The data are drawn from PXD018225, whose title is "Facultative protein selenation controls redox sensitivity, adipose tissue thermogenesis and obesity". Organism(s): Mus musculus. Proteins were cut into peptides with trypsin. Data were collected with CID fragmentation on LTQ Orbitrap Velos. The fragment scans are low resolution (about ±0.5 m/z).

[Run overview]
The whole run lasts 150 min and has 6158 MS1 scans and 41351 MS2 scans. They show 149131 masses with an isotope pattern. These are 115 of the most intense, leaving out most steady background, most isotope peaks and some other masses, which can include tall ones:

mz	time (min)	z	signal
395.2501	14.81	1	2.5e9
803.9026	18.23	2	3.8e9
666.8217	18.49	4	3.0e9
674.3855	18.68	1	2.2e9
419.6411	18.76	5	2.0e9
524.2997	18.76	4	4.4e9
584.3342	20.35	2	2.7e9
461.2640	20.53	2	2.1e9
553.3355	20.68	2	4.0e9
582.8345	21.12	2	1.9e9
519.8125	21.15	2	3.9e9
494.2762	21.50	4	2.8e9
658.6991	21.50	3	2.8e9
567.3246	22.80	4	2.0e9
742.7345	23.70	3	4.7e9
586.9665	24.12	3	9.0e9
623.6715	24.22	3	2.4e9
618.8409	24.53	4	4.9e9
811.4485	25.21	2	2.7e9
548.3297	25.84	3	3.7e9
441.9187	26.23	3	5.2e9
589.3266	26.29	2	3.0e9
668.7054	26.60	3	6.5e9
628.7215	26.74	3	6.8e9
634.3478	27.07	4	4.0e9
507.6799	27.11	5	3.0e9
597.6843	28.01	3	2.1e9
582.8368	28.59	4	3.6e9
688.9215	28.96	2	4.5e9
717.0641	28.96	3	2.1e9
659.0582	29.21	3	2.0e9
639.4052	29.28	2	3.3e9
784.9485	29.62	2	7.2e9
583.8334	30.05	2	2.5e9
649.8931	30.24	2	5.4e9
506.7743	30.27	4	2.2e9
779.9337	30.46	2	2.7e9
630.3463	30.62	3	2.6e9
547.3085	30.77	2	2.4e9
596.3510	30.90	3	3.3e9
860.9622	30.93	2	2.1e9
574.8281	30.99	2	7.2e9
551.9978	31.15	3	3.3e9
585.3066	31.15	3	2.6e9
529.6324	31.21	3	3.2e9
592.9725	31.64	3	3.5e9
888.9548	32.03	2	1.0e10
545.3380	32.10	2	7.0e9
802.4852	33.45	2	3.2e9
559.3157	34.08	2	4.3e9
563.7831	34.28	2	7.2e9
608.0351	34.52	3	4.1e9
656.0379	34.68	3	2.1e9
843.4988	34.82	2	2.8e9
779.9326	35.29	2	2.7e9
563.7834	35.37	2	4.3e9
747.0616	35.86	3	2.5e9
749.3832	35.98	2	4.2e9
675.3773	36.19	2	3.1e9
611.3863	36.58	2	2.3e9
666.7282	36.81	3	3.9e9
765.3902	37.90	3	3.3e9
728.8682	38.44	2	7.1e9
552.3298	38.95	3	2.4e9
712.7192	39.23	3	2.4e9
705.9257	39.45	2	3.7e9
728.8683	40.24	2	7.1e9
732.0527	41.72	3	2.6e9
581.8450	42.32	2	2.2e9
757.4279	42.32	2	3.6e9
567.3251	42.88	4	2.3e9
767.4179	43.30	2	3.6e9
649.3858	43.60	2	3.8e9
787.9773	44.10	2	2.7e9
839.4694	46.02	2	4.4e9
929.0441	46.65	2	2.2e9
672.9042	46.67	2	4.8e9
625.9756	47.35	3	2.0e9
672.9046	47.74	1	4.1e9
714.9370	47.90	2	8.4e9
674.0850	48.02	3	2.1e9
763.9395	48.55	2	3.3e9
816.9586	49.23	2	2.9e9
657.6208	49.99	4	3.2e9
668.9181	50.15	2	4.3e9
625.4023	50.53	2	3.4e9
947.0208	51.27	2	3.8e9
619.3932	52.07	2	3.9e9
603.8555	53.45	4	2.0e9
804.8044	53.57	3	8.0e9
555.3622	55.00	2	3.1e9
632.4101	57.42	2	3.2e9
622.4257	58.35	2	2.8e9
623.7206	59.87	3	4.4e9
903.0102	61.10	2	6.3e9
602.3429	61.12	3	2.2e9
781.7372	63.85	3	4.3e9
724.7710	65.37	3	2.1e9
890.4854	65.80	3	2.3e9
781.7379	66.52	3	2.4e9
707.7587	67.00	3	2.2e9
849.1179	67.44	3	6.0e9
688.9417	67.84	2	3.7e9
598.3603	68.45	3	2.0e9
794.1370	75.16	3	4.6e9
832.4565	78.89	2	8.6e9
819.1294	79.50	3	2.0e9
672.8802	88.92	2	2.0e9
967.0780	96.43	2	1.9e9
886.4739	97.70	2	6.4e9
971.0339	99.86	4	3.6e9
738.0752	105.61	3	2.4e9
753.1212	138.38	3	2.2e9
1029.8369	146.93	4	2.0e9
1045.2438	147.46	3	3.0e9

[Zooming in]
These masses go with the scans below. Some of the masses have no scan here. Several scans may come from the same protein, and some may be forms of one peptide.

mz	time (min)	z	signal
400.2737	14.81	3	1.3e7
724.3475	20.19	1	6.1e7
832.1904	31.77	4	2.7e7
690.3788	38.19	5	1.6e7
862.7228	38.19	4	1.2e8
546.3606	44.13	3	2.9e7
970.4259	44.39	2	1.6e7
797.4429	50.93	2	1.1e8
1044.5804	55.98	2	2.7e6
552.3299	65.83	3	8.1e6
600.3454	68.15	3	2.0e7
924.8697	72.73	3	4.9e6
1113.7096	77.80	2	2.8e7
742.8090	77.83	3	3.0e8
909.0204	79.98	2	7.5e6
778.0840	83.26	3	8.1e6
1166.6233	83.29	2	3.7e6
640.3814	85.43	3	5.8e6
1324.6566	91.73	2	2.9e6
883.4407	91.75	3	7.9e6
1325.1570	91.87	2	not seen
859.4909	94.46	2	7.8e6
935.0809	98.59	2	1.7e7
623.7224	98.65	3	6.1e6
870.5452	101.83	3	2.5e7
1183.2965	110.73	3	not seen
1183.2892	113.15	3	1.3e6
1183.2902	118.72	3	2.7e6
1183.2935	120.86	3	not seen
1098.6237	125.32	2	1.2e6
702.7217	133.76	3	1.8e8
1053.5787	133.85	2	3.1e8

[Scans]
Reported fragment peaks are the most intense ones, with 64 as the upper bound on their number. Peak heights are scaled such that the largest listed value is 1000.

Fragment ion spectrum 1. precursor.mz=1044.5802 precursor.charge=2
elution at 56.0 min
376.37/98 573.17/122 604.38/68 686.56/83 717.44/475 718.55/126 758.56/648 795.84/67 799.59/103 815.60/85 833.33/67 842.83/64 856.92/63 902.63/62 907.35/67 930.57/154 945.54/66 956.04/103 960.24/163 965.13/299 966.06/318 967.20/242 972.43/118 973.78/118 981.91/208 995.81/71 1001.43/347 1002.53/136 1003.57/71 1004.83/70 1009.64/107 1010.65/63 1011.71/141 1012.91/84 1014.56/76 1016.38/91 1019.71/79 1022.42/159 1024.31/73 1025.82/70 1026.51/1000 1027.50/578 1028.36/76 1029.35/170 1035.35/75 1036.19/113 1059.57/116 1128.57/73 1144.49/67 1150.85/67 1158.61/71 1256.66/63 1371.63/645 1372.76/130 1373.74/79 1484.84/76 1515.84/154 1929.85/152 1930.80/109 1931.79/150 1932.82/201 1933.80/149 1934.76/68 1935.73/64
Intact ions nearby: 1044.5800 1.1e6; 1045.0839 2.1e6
Peptide matches:
* (+229.16)-C(+125.05)DK(+229.16)VVQDLC(+125.05)K(+229.16) - 99%
From: Electron transfer flavoprotein subunit alpha, mitochondrial (Etfa, Q99LC5)
Fragment assignments: 376.37: y1 | 573.17: b2 | 604.38: y2 | 686.56: b7++ | 717.44: y3 | 718.55: y3 M+1 | 758.56: y8++ | 856.92: b9++ | 902.63: a3 | 930.57: b3 | 960.24: y5 | 1001.43: a4 | 1029.35: b4 | 1035.35: precursor-H2O++ | 1059.57: y6 | 1128.57: b5 | 1158.61: y7 | 1256.66: b6 | 1371.63: b7 | 1372.76: b7 M+1 | 1484.84: b8 | 1515.84: y8

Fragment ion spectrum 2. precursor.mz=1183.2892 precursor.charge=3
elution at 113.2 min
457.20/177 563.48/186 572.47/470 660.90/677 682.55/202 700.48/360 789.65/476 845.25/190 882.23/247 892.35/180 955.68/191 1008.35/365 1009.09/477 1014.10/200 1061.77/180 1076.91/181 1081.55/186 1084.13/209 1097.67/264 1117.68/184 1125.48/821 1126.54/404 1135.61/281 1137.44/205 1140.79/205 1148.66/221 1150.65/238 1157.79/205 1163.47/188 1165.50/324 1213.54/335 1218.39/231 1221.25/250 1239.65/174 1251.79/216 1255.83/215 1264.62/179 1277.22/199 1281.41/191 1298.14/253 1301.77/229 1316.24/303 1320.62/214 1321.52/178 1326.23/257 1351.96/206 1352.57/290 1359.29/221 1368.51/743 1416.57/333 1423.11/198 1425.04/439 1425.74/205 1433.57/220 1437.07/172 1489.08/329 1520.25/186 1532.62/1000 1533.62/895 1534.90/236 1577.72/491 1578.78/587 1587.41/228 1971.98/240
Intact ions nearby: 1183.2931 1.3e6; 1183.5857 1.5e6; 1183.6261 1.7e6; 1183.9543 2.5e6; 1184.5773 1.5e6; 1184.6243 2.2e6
Peptide matches:
* (+229.16)-YASIC(+125.05)QQN(+0.98)GIVPIVEPEILPDGDHDLK(+229.16) - 80%
From: Fructose-bisphosphate aldolase A (Aldoa, P05064) (or a close relative), if the peptide is right
Fragment assignments: 457.20: y6++ | 563.48: y8++ | 660.90: b9++ | 789.65: y12++ | 892.35: b5 | 1008.35: y16++ | 1125.48: y8 | 1126.54: y8 M+1 | 1148.66: b7 | 1251.79: b20-H2O++ | 1255.83: y21-H2O++ | 1264.62: y21++ | 1320.62: b9 | 1321.52: b9 M+1 | 1416.57: b10-NH3 | 1433.57: b10 | 1532.62: b11 | 1533.62: b11 M+1 | 1577.72: y12 | 1578.78: y26++

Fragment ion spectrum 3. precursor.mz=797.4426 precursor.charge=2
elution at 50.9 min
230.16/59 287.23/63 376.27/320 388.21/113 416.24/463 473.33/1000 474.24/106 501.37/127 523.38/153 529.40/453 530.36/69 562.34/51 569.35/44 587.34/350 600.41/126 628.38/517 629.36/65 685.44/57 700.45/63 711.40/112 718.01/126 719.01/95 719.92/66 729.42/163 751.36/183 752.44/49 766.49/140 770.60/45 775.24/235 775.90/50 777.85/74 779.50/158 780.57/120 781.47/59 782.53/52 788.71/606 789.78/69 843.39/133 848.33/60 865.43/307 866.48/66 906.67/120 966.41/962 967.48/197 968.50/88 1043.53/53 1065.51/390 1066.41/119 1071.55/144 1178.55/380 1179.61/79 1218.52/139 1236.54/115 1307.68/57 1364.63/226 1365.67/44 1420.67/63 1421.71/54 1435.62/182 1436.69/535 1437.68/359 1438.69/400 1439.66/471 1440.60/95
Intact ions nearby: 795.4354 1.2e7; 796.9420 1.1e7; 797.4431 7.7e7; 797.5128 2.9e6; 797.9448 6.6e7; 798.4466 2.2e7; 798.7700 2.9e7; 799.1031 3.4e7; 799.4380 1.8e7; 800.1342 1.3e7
Peptide matches:
* (+229.16)-GELVTNC(+125.05)FK(+229.16) - 99%
From: Cullin-1 (Cul1, Q9WTX6)
Fragment assignments: 287.23: b1 | 376.27: y1 | 388.21: a2 | 416.24: b2 | 501.37: a3 | 523.38: y2 | 529.40: b3 | 530.36: b3 M+1 | 600.41: a4 | 628.38: b4 | 629.36: b4 M+1 | 711.40: b5-H2O | 729.42: b5 | 751.36: y3 | 752.44: y3 M+1 | 788.71: precursor-H2O++ | 843.39: b6 | 848.33: y4-NH3 | 865.43: y4 | 866.48: y4 M+1 | 966.41: y5 | 967.48: y5 M+1 | 1043.53: a7 | 1065.51: y6 | 1066.41: y6 M+1 | 1071.55: b7 | 1178.55: y7 | 1179.61: y7 M+1 | 1218.52: b8 | 1307.68: y8

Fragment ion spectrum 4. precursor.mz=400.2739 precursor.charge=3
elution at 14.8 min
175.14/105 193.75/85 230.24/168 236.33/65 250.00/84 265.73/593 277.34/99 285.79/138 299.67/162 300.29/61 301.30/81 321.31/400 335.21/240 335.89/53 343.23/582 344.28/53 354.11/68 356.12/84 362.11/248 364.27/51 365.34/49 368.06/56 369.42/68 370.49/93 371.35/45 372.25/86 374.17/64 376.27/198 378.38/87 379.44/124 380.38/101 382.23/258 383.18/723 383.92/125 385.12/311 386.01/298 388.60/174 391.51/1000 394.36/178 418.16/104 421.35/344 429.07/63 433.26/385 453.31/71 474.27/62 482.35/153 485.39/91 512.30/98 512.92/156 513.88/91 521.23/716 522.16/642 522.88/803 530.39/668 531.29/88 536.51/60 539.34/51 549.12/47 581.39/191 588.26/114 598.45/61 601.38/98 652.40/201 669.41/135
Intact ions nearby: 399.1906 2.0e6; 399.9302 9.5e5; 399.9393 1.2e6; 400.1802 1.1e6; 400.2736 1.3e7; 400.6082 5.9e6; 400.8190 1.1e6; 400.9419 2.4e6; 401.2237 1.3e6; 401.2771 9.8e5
Peptide matches:
* (+229.16)-RIVAPGK(+229.16) - 99%
From: Fructose-bisphosphate aldolase A (Aldoa, P05064)
Fragment assignments: 193.75: b1++ | 265.73: y3++ | 299.67: b3++ | 301.30: y4++ | 335.21: b4++ | 376.27: y1 | 383.92: b5++ | 394.36: precursor-H2O+++ | 433.26: y2 | 482.35: b2-NH3 | 512.30: y3-H2O | 530.39: y3 | 531.29: y3 M+1 | 581.39: b3-NH3 | 598.45: b3 | 601.38: y4 | 669.41: b4

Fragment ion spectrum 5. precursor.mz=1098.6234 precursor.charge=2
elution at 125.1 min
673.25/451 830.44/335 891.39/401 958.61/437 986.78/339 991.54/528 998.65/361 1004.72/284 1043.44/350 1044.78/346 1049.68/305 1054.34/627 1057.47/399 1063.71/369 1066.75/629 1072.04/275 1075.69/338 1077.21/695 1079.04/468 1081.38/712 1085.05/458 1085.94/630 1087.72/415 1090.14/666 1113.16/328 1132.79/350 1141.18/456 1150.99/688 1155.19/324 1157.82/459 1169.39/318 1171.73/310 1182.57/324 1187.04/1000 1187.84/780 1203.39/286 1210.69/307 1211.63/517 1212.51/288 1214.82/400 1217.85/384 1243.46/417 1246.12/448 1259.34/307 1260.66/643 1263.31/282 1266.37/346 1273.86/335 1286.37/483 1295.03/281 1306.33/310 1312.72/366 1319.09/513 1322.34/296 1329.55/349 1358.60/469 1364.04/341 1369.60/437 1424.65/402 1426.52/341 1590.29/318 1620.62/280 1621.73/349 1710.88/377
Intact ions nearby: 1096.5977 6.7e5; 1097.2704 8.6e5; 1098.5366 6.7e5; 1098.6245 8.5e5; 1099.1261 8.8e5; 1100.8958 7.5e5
Peptide matches:
* (+229.16)-TGVWVTLGSEVFDVTK(+229.16) - 90%
From: Sulfite oxidase, mitochondrial (Suox, Q8R086)
Fragment assignments: 673.25: b4 | 1043.44: b8 | 1066.75: y7 | 1210.69: y9 | 1358.60: b11 | 1424.65: y11 | 1620.62: b13 | 1621.73: b13 M+1

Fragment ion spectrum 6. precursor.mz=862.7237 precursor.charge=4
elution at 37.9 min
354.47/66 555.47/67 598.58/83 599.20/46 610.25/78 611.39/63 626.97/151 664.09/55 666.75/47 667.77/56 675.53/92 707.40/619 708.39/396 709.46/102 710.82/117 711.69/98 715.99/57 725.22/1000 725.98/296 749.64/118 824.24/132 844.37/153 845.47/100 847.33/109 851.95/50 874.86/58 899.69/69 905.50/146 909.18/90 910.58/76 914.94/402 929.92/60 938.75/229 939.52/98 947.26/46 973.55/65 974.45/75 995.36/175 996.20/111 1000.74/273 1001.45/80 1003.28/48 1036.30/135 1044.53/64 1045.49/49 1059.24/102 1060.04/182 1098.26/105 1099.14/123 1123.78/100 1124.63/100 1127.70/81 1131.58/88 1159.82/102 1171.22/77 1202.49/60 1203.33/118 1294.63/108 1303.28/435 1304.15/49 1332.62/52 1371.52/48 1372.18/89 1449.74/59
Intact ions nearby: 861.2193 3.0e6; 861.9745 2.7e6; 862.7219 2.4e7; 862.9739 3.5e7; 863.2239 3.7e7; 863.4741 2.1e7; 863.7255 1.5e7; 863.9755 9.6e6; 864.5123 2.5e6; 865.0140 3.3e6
Peptide matches:
* (+229.16)-VRVPTQPTSGPVPTTQIQEASAEHPPAVAPR - 99%
From: NADH dehydrogenase (Ubiquinone) flavoprotein 3 (Ndufv3, Q91WP8)
Fragment assignments: 354.47: y7++ | 598.58: b9++ | 610.25: y6 | 626.97: b10++ | 675.53: b11++ | 707.40: y7 | 725.22: b12++ | 824.24: b14++ | 844.37: y8 | 845.47: y8 M+1 | 910.58: b6 | 914.94: b24+++ | 938.75: b16++ | 973.55: y9 | 995.36: b17++ | 1000.74: y19++ | 1044.53: y10 | 1045.49: y10 M+1 | 1059.24: b18++ | 1123.78: b19++ | 1131.58: y11 | 1371.52: b24++

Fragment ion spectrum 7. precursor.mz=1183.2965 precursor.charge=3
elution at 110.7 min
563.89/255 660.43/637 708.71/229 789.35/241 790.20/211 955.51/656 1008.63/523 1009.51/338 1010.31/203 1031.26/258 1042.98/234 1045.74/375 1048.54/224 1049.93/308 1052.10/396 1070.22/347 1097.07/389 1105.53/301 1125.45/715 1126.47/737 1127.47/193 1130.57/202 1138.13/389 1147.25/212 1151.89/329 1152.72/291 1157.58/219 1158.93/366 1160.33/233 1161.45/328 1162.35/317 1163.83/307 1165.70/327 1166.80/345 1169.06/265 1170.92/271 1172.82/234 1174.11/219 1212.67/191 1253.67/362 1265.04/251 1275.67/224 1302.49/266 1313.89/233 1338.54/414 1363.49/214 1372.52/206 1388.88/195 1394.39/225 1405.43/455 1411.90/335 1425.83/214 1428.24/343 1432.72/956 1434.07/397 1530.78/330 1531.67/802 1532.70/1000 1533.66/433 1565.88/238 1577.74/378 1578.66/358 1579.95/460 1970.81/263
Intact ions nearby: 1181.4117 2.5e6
Peptide matches:
* (+229.16)-YASIC(+125.05)QQNGIVPIVEPEILPDGDHDLK(+229.16) with an M+1 precursor - 60%
From: Fructose-bisphosphate aldolase A (Aldoa, P05064) (or a close relative), if the peptide is right
Fragment assignments: 789.35: y12++ | 1008.63: y16++ | 1125.45: y8 | 1130.57: b7-H2O | 1302.49: b9-NH3 | 1432.72: b10 | 1531.67: b11 | 1577.74: y12 or y26++

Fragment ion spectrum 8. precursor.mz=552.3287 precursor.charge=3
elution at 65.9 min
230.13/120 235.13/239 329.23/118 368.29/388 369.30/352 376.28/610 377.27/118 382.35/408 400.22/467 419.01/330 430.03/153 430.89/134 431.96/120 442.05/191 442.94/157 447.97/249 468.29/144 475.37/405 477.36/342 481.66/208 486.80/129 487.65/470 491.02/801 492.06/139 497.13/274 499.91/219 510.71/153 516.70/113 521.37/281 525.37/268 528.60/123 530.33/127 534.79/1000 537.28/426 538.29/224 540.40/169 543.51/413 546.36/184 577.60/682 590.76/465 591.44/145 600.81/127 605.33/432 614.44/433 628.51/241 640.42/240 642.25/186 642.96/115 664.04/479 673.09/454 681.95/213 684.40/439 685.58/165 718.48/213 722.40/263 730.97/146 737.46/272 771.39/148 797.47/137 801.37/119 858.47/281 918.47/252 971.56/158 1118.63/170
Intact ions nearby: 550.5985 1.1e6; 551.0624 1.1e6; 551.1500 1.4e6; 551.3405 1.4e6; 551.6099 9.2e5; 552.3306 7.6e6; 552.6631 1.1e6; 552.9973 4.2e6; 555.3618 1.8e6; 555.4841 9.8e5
Peptide matches:
* (+229.16)-LISAPFLFHPQR - 99%
From: Galectin-12 (Lgals12, Q91VD1)
Fragment assignments: 400.22: y3 | 430.03: b6++ | 477.36: b7-H2O++ | 486.80: b7++ | 521.37: y8++ | 525.37: b3-H2O | 537.28: y4 | 543.51: b3 | 546.36: precursor-H2O+++ | 591.44: y10-H2O++ | 600.81: y10++ | 614.44: b4 | 628.51: b9++ | 684.40: y5 | 685.58: y5 M+1 | 797.47: y6 | 858.47: b6 | 971.56: b7 | 1118.63: b8

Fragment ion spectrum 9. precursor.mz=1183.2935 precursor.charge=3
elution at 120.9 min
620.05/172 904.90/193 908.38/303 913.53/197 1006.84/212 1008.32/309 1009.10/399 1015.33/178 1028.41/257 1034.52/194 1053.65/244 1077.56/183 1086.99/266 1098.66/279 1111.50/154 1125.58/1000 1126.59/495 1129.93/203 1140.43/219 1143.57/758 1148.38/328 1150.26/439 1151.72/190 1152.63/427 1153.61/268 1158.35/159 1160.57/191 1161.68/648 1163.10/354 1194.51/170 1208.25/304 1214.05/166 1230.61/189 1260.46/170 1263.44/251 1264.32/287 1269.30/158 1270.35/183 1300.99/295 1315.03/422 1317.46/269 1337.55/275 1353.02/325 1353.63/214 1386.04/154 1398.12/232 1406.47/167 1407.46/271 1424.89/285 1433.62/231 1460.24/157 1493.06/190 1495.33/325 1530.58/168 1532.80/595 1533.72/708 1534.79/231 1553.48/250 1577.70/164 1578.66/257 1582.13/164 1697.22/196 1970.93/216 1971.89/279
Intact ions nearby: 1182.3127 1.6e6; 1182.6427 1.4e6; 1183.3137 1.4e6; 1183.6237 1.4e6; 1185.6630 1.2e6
Peptide matches:
* (+229.16)-YASIC(+125.05)QQN(+0.98)GIVPIVEPEILPDGDHDLK(+229.16) - 75%
From: Fructose-bisphosphate aldolase A (Aldoa, P05064) (or a close relative), if the peptide is right
Fragment assignments: 620.05: y9++ | 913.53: y6 | 1008.32: y16++ | 1028.41: y7 | 1034.52: b16++ | 1125.58: y8 | 1126.59: y8 M+1 | 1143.57: y19++ | 1148.38: b7 | 1263.44: b8 | 1433.62: b10 | 1530.58: b25++ | 1532.80: b11 | 1577.70: y12 | 1578.66: y26++ | 1970.93: b15 | 1971.89: b15 M+1

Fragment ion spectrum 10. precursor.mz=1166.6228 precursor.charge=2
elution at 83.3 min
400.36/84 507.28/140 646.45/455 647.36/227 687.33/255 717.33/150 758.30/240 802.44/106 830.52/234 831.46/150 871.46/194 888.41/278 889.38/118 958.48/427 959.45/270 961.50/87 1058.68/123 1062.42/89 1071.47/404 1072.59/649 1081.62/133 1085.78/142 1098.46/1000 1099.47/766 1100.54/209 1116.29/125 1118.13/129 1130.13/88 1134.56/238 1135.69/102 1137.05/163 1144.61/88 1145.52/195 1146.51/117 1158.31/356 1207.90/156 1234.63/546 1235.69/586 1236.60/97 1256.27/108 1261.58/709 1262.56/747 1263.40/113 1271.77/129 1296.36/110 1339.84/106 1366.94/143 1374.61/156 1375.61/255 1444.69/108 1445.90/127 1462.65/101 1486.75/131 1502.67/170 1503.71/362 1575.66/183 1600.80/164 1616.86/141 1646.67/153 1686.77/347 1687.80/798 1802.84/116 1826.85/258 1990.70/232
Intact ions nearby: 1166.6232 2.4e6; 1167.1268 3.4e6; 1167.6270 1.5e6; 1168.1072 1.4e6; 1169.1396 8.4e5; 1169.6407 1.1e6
Peptide matches:
* (+229.16)-IGMDALQIYPISQANANQR - 90%
From: Pre-mRNA-splicing factor ATP-dependent RNA helicase PRP16 (Dhx38, Q80X98)
Fragment assignments: 400.36: b2 | 646.45: b4 | 647.36: b4 M+1 | 717.33: b5 | 802.44: a6 | 830.52: b6 | 831.46: b6 M+1 | 871.46: y8-NH3 | 888.41: y8 | 889.38: y8 M+1 | 958.48: b7 | 959.45: b7 M+1 | 1071.47: b8 | 1098.46: y10 | 1099.47: y10 M+1 | 1234.63: b9 | 1261.58: y11 | 1374.61: y12 | 1444.69: b11 | 1502.67: y13 | 1686.77: y15 | 1826.85: b15-H2O

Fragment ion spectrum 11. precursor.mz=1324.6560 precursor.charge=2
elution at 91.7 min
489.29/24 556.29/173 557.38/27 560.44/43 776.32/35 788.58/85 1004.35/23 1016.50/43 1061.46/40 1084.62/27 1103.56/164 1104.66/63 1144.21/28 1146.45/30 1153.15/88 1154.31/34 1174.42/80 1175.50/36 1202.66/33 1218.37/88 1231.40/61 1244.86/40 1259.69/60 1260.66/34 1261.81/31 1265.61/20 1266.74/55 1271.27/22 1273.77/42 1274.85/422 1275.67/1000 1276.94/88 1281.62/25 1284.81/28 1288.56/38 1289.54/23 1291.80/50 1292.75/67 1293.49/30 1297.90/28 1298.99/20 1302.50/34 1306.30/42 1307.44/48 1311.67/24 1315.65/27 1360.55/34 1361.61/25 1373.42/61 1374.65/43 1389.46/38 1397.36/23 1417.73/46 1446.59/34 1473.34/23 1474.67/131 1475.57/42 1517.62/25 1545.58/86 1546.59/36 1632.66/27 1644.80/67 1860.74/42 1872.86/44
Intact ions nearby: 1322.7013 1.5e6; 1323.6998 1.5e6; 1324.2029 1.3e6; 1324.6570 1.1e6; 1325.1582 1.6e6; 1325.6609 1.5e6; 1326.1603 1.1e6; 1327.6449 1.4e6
Peptide matches:
* (+229.16)-NPDGYC(+125.05)GLGGTGVSC(+125.05)PMAIK(+229.16) - 99%
From: Mitochondrial peptide methionine sulfoxide reductase (Msra, Q9D6Y7)
Fragment assignments: 489.29: y2 | 556.29: b3 | 557.38: b3 M+1 | 560.44: y3 | 776.32: b5 | 788.58: y5 | 1004.35: b6 | 1016.50: y6 | 1061.46: b7 | 1103.56: y7 | 1146.45: a8 | 1153.15: y19++ | 1174.42: b8 | 1175.50: b8 M+1 | 1202.66: y8 | 1231.40: b9 | 1259.69: y9 | 1260.66: y9 M+1 | 1288.56: b10 | 1289.54: b10 M+1 | 1315.65: precursor-H2O++ | 1389.46: b11 | 1417.73: y11 | 1446.59: b12 | 1474.67: y12 | 1475.57: y12 M+1 | 1545.58: b13 | 1546.59: b13 M+1 | 1632.66: b14 | 1644.80: y14 | 1860.74: b15 | 1872.86: y15

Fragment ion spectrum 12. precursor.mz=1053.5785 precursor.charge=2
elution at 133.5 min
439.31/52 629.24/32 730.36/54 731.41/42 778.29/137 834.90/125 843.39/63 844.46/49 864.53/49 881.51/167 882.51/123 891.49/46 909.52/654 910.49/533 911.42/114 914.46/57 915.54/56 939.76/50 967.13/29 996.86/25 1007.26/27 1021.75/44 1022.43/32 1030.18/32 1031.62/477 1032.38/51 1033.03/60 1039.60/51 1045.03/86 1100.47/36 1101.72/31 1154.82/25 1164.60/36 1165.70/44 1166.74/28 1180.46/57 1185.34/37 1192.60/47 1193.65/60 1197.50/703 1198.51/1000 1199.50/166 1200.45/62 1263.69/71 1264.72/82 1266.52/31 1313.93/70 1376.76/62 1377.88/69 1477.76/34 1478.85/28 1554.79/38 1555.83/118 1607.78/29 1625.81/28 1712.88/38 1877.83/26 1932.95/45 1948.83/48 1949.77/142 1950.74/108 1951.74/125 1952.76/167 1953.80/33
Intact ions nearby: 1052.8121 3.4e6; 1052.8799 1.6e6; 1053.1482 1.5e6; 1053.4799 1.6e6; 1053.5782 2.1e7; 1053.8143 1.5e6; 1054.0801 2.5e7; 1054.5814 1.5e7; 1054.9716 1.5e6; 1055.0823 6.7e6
Peptide matches:
* C(+125.05)PLLK(+229.16)PWALTFSYGR - 99%
From: Fructose-bisphosphate aldolase A (Aldoa, P05064)
Fragment assignments: 439.31: b3 | 629.24: y5 | 730.36: y6 | 778.29: y11++ | 834.90: y12++ | 843.39: y7 | 881.51: a5 | 891.49: b5-H2O | 909.52: b5 | 914.46: y8 | 939.76: y14++ | 1100.47: y9 | 1164.60: a7 | 1180.46: y10-NH3 | 1192.60: b7 | 1197.50: y10 | 1263.69: b8 | 1376.76: b9 | 1477.76: b10 | 1478.85: b10 M+1 | 1554.79: y11 | 1607.78: b11-NH3

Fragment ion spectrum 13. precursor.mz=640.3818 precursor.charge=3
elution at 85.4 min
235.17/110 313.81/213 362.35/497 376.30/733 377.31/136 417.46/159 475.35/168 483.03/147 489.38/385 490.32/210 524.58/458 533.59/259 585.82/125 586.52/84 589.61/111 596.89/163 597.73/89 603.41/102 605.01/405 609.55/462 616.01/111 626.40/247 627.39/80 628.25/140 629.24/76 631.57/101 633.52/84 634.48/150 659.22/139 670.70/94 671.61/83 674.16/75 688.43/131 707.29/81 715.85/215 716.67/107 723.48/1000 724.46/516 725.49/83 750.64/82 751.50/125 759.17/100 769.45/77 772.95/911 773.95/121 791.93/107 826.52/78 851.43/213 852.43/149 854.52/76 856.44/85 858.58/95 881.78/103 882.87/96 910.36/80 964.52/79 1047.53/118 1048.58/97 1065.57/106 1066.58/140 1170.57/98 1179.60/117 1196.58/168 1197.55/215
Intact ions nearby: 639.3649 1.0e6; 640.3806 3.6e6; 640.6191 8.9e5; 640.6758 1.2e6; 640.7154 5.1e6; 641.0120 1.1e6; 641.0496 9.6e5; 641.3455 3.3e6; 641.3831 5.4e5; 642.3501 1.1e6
Peptide matches:
* (+229.16)-FLPTYLTMPHIK(+229.16) - 99%
From: Plasma protease C1 inhibitor (Serping1, P97290)
Fragment assignments: 362.35: y4++ | 376.30: y1 | 483.03: b6++ | 489.38: y2 | 524.58: b7-H2O++ | 533.59: b7++ | 626.40: y3 | 627.39: y3 M+1 | 634.48: precursor-H2O+++ | 688.43: b4 | 715.85: b10++ or y10++ | 723.48: y4 | 724.46: y4 M+1 | 851.43: b5 | 852.43: b5 M+1 | 854.52: y5 | 964.52: b6 | 1065.57: b7 | 1196.58: b8

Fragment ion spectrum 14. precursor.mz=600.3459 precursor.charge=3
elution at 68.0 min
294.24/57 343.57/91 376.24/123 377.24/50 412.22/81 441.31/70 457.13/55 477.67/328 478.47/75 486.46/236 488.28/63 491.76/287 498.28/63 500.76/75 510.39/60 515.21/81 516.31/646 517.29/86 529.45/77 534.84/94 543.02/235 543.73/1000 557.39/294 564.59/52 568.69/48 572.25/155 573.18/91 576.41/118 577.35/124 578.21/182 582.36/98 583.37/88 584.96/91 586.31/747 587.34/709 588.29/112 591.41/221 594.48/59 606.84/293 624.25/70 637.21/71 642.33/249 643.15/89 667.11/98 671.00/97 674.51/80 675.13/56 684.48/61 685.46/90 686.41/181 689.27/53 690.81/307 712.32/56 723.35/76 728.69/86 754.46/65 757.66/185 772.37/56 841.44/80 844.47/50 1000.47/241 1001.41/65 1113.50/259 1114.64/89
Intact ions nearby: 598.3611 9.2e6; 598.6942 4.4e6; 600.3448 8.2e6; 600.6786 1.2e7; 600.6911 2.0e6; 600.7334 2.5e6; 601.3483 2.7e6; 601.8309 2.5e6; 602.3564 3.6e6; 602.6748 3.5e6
Peptide matches: no reliable match

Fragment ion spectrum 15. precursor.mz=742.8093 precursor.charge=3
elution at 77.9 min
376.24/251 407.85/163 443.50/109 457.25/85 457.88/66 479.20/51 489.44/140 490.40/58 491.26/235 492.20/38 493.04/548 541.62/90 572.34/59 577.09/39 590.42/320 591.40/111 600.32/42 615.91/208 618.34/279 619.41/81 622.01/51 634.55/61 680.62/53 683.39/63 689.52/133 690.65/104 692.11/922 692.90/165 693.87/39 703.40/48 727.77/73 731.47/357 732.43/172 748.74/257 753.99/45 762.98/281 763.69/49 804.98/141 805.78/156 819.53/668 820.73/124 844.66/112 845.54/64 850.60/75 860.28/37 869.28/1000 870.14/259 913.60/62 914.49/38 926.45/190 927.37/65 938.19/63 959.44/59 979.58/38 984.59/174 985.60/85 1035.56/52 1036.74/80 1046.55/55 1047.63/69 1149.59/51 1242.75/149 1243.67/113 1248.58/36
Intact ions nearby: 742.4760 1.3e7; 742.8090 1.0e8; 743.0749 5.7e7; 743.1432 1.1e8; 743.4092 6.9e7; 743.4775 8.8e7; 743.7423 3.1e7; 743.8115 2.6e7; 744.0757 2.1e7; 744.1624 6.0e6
Peptide matches:
* (+229.16)-K(+229.16)LNVAPVSDIIEIK(+229.16) - 99%
From: Electron transfer flavoprotein subunit alpha, mitochondrial (Etfa, Q99LC5)
Fragment assignments: 376.24: y1 | 407.85: b3++ | 457.25: b4++ | 489.44: y2 | 490.40: y2 M+1 | 493.04: b5++ | 541.62: b6++ | 590.42: b7++ | 600.32: y3-H2O | 618.34: y3 | 619.41: y3 M+1 | 622.01: y9++ | 634.55: b8++ | 692.11: b9++ | 731.47: y4 | 732.43: y4 M+1 | 748.74: b10++ | 804.98: b11++ | 844.66: y5 | 845.54: y5 M+1 | 869.28: b12++ | 913.60: b4 | 914.49: b4 M+1 | 926.45: b13++ | 959.44: y6 | 984.59: b5 | 985.60: b5 M+1 | 1046.55: y7 | 1242.75: y9 | 1243.67: y9 M+1

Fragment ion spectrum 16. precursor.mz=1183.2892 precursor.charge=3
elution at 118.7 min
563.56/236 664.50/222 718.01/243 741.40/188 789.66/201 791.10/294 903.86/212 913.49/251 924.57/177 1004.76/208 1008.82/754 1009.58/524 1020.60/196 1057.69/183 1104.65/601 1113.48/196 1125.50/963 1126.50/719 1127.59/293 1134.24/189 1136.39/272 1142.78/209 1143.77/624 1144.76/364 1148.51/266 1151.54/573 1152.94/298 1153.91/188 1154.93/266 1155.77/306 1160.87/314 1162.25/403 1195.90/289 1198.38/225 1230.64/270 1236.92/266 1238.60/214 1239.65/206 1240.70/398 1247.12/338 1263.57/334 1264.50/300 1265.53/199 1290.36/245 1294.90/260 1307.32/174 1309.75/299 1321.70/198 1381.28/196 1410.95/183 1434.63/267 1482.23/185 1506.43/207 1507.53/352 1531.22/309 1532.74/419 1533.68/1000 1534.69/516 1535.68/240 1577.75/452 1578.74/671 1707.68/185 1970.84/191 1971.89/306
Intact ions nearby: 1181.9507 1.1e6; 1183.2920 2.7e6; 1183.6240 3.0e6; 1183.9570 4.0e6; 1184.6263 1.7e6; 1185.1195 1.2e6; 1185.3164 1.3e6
Peptide matches:
* (+229.16)-YASIC(+125.05)QQN(+0.98)GIVPIVEPEILPDGDHDLK(+229.16) - 95%
From: Fructose-bisphosphate aldolase A (Aldoa, P05064) (or a close relative)
Fragment assignments: 563.56: y8++ or y13-H2O+++ | 664.50: b4 | 741.40: y4 | 789.66: y12++ | 903.86: y14++ | 913.49: y6 | 1008.82: y16++ | 1020.60: b6 | 1125.50: y8 | 1126.50: y8 M+1 | 1134.24: y19-H2O++ | 1148.51: b7 | 1155.77: b18++ | 1238.60: y9 | 1239.65: y9 M+1 | 1263.57: b8 | 1264.50: b8 M+1 | 1532.74: b11 | 1577.75: y12 | 1578.74: y26++ | 1970.84: b15

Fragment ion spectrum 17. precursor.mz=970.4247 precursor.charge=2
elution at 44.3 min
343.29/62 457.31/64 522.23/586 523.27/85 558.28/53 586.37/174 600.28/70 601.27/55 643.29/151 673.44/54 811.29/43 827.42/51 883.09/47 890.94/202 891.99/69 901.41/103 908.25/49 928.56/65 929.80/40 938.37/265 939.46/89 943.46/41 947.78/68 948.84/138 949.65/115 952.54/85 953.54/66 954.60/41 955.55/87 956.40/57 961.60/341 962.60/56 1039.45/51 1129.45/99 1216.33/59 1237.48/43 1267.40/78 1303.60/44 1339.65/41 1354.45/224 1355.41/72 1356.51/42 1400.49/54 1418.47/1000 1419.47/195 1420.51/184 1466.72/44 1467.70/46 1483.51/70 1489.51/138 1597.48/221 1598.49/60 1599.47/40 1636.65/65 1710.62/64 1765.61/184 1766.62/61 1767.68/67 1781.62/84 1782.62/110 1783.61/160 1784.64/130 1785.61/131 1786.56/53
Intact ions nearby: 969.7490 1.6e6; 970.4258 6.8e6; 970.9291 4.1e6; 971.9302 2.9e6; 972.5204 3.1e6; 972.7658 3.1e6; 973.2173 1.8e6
Peptide matches:
* (+229.16)-LNESC(+125.05)C(+125.05)SSDAFER - 99%
From: TATA element modulatory factor (Tmf1, B9EKI3)
Fragment assignments: 343.29: b1 | 457.31: b2 | 522.23: y4 | 523.27: y4 M+1 | 558.28: a3 | 586.37: b3 | 673.44: b4 | 811.29: y7 | 901.41: b5 | 961.60: precursor-H2O++ | 1039.45: y8 | 1129.45: b6 | 1216.33: b7 | 1267.40: y9 | 1303.60: b8 | 1354.45: y10 | 1355.41: y10 M+1 | 1400.49: b9-H2O | 1418.47: b9 | 1419.47: b9 M+1 | 1483.51: y11 | 1489.51: b10 | 1597.48: y12 | 1598.49: y12 M+1 | 1636.65: b11 | 1765.61: b12 | 1766.62: b12 M+1

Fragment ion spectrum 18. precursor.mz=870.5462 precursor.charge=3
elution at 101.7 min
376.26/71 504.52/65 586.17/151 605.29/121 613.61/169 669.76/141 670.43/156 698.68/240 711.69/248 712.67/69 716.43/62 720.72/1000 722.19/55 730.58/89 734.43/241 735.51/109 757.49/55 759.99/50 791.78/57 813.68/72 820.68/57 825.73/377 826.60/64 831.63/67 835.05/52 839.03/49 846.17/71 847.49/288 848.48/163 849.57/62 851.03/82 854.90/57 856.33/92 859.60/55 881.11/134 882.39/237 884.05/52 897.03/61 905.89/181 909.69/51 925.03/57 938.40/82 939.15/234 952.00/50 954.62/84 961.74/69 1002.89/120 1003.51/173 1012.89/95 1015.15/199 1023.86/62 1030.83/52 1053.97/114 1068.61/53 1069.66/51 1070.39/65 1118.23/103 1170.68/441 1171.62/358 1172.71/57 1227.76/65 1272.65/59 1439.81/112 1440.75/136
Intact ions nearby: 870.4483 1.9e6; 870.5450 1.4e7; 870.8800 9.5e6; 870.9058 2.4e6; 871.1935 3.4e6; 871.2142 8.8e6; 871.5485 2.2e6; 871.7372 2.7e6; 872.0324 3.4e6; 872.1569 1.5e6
Peptide matches:
* (+229.16)-K(+229.16)GLLPEELTPLILETQK(+229.16) - 99%
From: Electron transfer flavoprotein subunit alpha, mitochondrial (Etfa, Q99LC5)
Fragment assignments: 376.26: y1 | 586.17: y8++ | 605.29: y3 | 613.61: b7++ | 669.76: b8++ | 716.43: y4-H2O | 720.72: b9++ | 734.43: y4 | 735.51: y4 M+1 | 759.99: b10-H2O++ | 825.73: b11++ | 847.49: y5 | 848.48: y5 M+1 | 882.39: b12++ | 938.40: b13++ | 1002.89: b14++ or y16-H2O++ | 1053.97: b15++ | 1170.68: y8 | 1171.62: y8 M+1 | 1439.81: b9

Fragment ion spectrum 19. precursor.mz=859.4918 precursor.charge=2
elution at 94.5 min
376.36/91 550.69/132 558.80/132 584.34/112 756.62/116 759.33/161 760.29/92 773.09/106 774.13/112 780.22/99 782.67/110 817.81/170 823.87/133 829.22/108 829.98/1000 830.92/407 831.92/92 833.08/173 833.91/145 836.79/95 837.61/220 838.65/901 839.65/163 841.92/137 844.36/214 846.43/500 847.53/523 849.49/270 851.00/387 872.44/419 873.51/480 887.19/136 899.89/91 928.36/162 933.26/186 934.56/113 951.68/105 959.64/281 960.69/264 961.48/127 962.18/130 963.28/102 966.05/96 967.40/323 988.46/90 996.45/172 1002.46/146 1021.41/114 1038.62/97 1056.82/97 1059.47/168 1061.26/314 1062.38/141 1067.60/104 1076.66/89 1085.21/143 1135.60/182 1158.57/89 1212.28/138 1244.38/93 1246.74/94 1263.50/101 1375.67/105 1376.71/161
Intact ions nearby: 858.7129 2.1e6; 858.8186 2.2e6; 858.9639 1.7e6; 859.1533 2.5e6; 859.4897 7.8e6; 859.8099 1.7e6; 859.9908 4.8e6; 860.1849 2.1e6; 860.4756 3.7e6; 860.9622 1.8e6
Peptide matches:
* (+229.16)-LLQFDLPGTSLER - 90%
From: Centrosome-associated protein 350 (Cep350, E9Q309)
Fragment assignments: 584.34: b3 | 759.33: y7 | 760.29: y7 M+1 | 846.43: b5 | 872.44: y8 | 959.64: b6 | 1038.62: b7-H2O | 1375.67: y12

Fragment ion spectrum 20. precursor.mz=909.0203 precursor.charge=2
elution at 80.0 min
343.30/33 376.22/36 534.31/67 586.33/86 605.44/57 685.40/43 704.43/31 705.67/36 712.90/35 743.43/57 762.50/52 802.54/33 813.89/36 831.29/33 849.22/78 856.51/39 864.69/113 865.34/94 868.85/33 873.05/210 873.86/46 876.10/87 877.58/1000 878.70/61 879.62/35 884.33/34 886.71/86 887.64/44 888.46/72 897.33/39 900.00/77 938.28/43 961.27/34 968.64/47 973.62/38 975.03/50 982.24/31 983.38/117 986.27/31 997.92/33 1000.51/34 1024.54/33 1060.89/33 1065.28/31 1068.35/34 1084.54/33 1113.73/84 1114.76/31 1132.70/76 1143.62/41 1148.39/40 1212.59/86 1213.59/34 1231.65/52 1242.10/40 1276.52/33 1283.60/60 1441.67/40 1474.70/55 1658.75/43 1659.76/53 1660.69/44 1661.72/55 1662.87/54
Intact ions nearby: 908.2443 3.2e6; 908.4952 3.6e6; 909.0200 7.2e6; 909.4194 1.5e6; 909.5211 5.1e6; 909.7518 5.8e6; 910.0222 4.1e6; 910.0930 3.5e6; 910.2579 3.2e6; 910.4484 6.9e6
Peptide matches:
* (+229.16)-LGGEVSC(+125.05)LVAGTK(+229.16) - 99%
From: Electron transfer flavoprotein subunit alpha, mitochondrial (Etfa, Q99LC5)
Fragment assignments: 343.30: b1 | 376.22: y1 | 534.31: y3 | 586.33: b4 | 605.44: y4 | 685.40: b5 | 704.43: y5 | 900.00: precursor-H2O++ | 1000.51: b7 | 1113.73: b8 | 1114.76: b8 M+1 | 1132.70: y8 | 1212.59: b9 | 1231.65: y9 | 1283.60: b10 | 1441.67: b12 | 1474.70: y12

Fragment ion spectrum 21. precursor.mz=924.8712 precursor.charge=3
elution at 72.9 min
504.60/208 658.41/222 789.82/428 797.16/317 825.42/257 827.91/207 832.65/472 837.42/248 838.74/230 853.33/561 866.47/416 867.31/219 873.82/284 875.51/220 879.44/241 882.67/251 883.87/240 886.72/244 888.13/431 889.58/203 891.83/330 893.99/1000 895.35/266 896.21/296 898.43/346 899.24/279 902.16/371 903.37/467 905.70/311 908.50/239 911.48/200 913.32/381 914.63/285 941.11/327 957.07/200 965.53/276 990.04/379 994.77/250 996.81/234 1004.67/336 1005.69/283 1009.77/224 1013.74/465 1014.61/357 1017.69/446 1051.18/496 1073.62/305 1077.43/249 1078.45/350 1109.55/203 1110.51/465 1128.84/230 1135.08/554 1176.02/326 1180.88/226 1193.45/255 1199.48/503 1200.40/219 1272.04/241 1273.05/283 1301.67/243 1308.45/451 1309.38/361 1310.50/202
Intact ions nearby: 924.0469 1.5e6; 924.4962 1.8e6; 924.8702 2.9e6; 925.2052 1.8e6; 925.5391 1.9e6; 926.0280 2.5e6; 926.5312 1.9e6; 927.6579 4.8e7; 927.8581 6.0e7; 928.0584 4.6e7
Peptide matches:
* (+229.16)-K(+229.16)AHVLAASVEQATENFLEK(+229.16) - 99%
From: Catenin alpha-1 (Ctnna1, P26231)
Fragment assignments: 658.41: b2 | 797.16: b11++ | 832.65: b12++ | 879.44: y5 | 1004.67: b15++ | 1078.45: b16++ | 1109.55: y7 | 1135.08: b17++ | 1180.88: y8 | 1199.48: b18++

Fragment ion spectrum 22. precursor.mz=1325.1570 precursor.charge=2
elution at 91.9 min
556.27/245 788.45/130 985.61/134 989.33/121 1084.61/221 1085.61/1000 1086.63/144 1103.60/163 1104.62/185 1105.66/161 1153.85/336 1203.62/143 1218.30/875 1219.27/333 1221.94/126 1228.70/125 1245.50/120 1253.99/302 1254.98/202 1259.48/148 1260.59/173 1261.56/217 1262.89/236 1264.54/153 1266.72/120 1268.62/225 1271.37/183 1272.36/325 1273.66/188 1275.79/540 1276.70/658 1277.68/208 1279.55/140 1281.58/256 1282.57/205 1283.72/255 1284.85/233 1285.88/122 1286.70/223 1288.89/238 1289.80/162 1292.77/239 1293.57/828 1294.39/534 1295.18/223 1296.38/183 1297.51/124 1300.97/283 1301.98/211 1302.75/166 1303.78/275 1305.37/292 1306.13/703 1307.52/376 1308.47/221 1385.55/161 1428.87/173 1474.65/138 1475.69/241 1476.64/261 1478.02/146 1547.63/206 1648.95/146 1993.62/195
Peptide matches:
* (+229.16)-NPDGYC(+125.05)GLGGTGVSC(+125.05)PMAIK(+229.16) with an M+1 precursor - 60%
From: Mitochondrial peptide methionine sulfoxide reductase (Msra, Q9D6Y7), if the peptide is right
Fragment assignments: 556.27: b3 | 788.45: y5 | 1085.61: y7-H2O | 1086.63: y7-H2O M+1 | 1103.60: y7 | 1104.62: y18++ | 1203.62: a9 | 1259.48: y9 | 1474.65: y12

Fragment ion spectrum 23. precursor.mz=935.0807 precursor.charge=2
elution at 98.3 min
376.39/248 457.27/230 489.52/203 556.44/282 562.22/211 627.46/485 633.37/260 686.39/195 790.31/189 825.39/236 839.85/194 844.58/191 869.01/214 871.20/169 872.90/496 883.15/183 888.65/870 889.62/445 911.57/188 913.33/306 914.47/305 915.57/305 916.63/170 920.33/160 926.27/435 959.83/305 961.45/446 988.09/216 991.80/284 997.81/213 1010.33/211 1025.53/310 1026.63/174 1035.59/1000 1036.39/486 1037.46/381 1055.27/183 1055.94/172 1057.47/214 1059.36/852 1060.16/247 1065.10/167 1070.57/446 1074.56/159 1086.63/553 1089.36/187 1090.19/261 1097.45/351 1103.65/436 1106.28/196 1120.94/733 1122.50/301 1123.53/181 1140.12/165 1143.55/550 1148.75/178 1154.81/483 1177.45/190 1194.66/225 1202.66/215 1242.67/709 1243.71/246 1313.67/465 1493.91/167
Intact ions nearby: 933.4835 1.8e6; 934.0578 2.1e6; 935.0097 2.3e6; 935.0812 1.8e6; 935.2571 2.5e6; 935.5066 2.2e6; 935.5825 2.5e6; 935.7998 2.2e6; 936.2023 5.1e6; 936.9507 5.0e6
Relative to scan 15, the neutral mass is about 357.26 Da lighter. Shared peaks include scan 15's y1, y2, y5, y6 and y9. Shifted by that mass: that scan's b4 to 556.44 (b3 here), b5 to 627.46 (b4 here).
Peptide matches:
* (+229.16)-LNVAPVSDIIEIK(+229.16) - 99%
From: Electron transfer flavoprotein subunit alpha, mitochondrial (Etfa, Q99LC5)
Fragment assignments: 376.39: y1 | 457.27: b2 | 489.52: y2 | 556.44: b3 | 627.46: b4 | 844.58: y5 | 926.27: precursor-H2O++ | 959.83: y6 | 1025.53: b8 | 1026.63: b8 M+1 | 1242.67: y9 | 1243.71: y9 M+1 | 1313.67: y10 | 1493.91: b12

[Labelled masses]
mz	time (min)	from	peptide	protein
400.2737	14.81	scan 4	(+229.16)-RIVAPGK(+229.16)	Aldoa
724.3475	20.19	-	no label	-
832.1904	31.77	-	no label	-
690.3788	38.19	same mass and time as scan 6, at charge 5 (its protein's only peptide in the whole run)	(+229.16)-VRVPTQPTSGPVPTTQIQEASAEHPPAVAPR	Ndufv3 (rests on one peptide)
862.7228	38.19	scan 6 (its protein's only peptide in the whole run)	(+229.16)-VRVPTQPTSGPVPTTQIQEASAEHPPAVAPR	Ndufv3 (rests on one peptide)
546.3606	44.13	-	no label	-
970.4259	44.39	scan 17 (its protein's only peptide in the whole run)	(+229.16)-LNESC(+125.05)C(+125.05)SSDAFER	Tmf1 (rests on one peptide)
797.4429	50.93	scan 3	(+229.16)-GELVTNC(+125.05)FK(+229.16)	Cul1
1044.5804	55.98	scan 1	(+229.16)-C(+125.05)DK(+229.16)VVQDLC(+125.05)K(+229.16)	Etfa
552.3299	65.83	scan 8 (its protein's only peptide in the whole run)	(+229.16)-LISAPFLFHPQR	Lgals12 (rests on one peptide)
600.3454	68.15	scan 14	no label	-
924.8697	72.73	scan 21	(+229.16)-K(+229.16)AHVLAASVEQATENFLEK(+229.16)	Ctnna1
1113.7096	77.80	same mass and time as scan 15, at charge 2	(+229.16)-K(+229.16)LNVAPVSDIIEIK(+229.16)	Etfa
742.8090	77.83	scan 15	(+229.16)-K(+229.16)LNVAPVSDIIEIK(+229.16)	Etfa
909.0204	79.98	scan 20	(+229.16)-LGGEVSC(+125.05)LVAGTK(+229.16)	Etfa
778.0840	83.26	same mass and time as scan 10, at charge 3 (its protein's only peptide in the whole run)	(+229.16)-IGMDALQIYPISQANANQR	Dhx38 (rests on one peptide)
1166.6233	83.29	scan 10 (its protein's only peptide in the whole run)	(+229.16)-IGMDALQIYPISQANANQR	Dhx38 (rests on one peptide)
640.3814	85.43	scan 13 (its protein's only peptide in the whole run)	(+229.16)-FLPTYLTMPHIK(+229.16)	Serping1 (rests on one peptide)
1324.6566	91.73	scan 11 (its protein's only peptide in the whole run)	(+229.16)-NPDGYC(+125.05)GLGGTGVSC(+125.05)PMAIK(+229.16)	Msra (rests on one peptide)
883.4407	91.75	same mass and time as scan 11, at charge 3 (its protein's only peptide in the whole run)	(+229.16)-NPDGYC(+125.05)GLGGTGVSC(+125.05)PMAIK(+229.16)	Msra (rests on one peptide)
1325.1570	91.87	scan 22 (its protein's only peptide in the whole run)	(+229.16)-NPDGYC(+125.05)GLGGTGVSC(+125.05)PMAIK(+229.16) with an M+1 precursor (uncertain)	Msra, if the peptide is right (rests on one peptide)
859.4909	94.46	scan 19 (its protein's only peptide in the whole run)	(+229.16)-LLQFDLPGTSLER	Cep350 (rests on one peptide)
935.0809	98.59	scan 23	(+229.16)-LNVAPVSDIIEIK(+229.16)	Etfa
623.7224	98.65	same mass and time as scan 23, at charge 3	(+229.16)-LNVAPVSDIIEIK(+229.16)	Etfa
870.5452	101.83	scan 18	(+229.16)-K(+229.16)GLLPEELTPLILETQK(+229.16)	Etfa
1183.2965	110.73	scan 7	(+229.16)-YASIC(+125.05)QQNGIVPIVEPEILPDGDHDLK(+229.16) with an M+1 precursor (uncertain)	Aldoa (or a close relative), if the peptide is right
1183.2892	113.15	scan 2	(+229.16)-YASIC(+125.05)QQN(+0.98)GIVPIVEPEILPDGDHDLK(+229.16) (uncertain)	Aldoa (or a close relative), if the peptide is right
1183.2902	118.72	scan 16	(+229.16)-YASIC(+125.05)QQN(+0.98)GIVPIVEPEILPDGDHDLK(+229.16)	Aldoa (or a close relative)
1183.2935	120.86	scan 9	(+229.16)-YASIC(+125.05)QQN(+0.98)GIVPIVEPEILPDGDHDLK(+229.16) (uncertain)	Aldoa (or a close relative), if the peptide is right
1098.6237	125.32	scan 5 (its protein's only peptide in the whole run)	(+229.16)-TGVWVTLGSEVFDVTK(+229.16)	Suox (rests on one peptide)
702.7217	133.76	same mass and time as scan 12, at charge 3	C(+125.05)PLLK(+229.16)PWALTFSYGR	Aldoa
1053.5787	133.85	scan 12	C(+125.05)PLLK(+229.16)PWALTFSYGR	Aldoa

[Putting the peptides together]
- Scans 1, 15, 18, 20 and 23: 5 peptides of Electron transfer flavoprotein subunit alpha, mitochondrial (Etfa, Q99LC5). These scans cover residues 47-69, 85-101 and 126-139 of its 333 residues.
- Scans 4, 12 and 16: 3 peptides of Fructose-bisphosphate aldolase A (Aldoa, P05064). These scans cover residues 22-28, 174-200 and 290-304 of its 364 residues. 1 of the peptides could also come from a close relative. Scans 2, 7 and 9 may belong here too.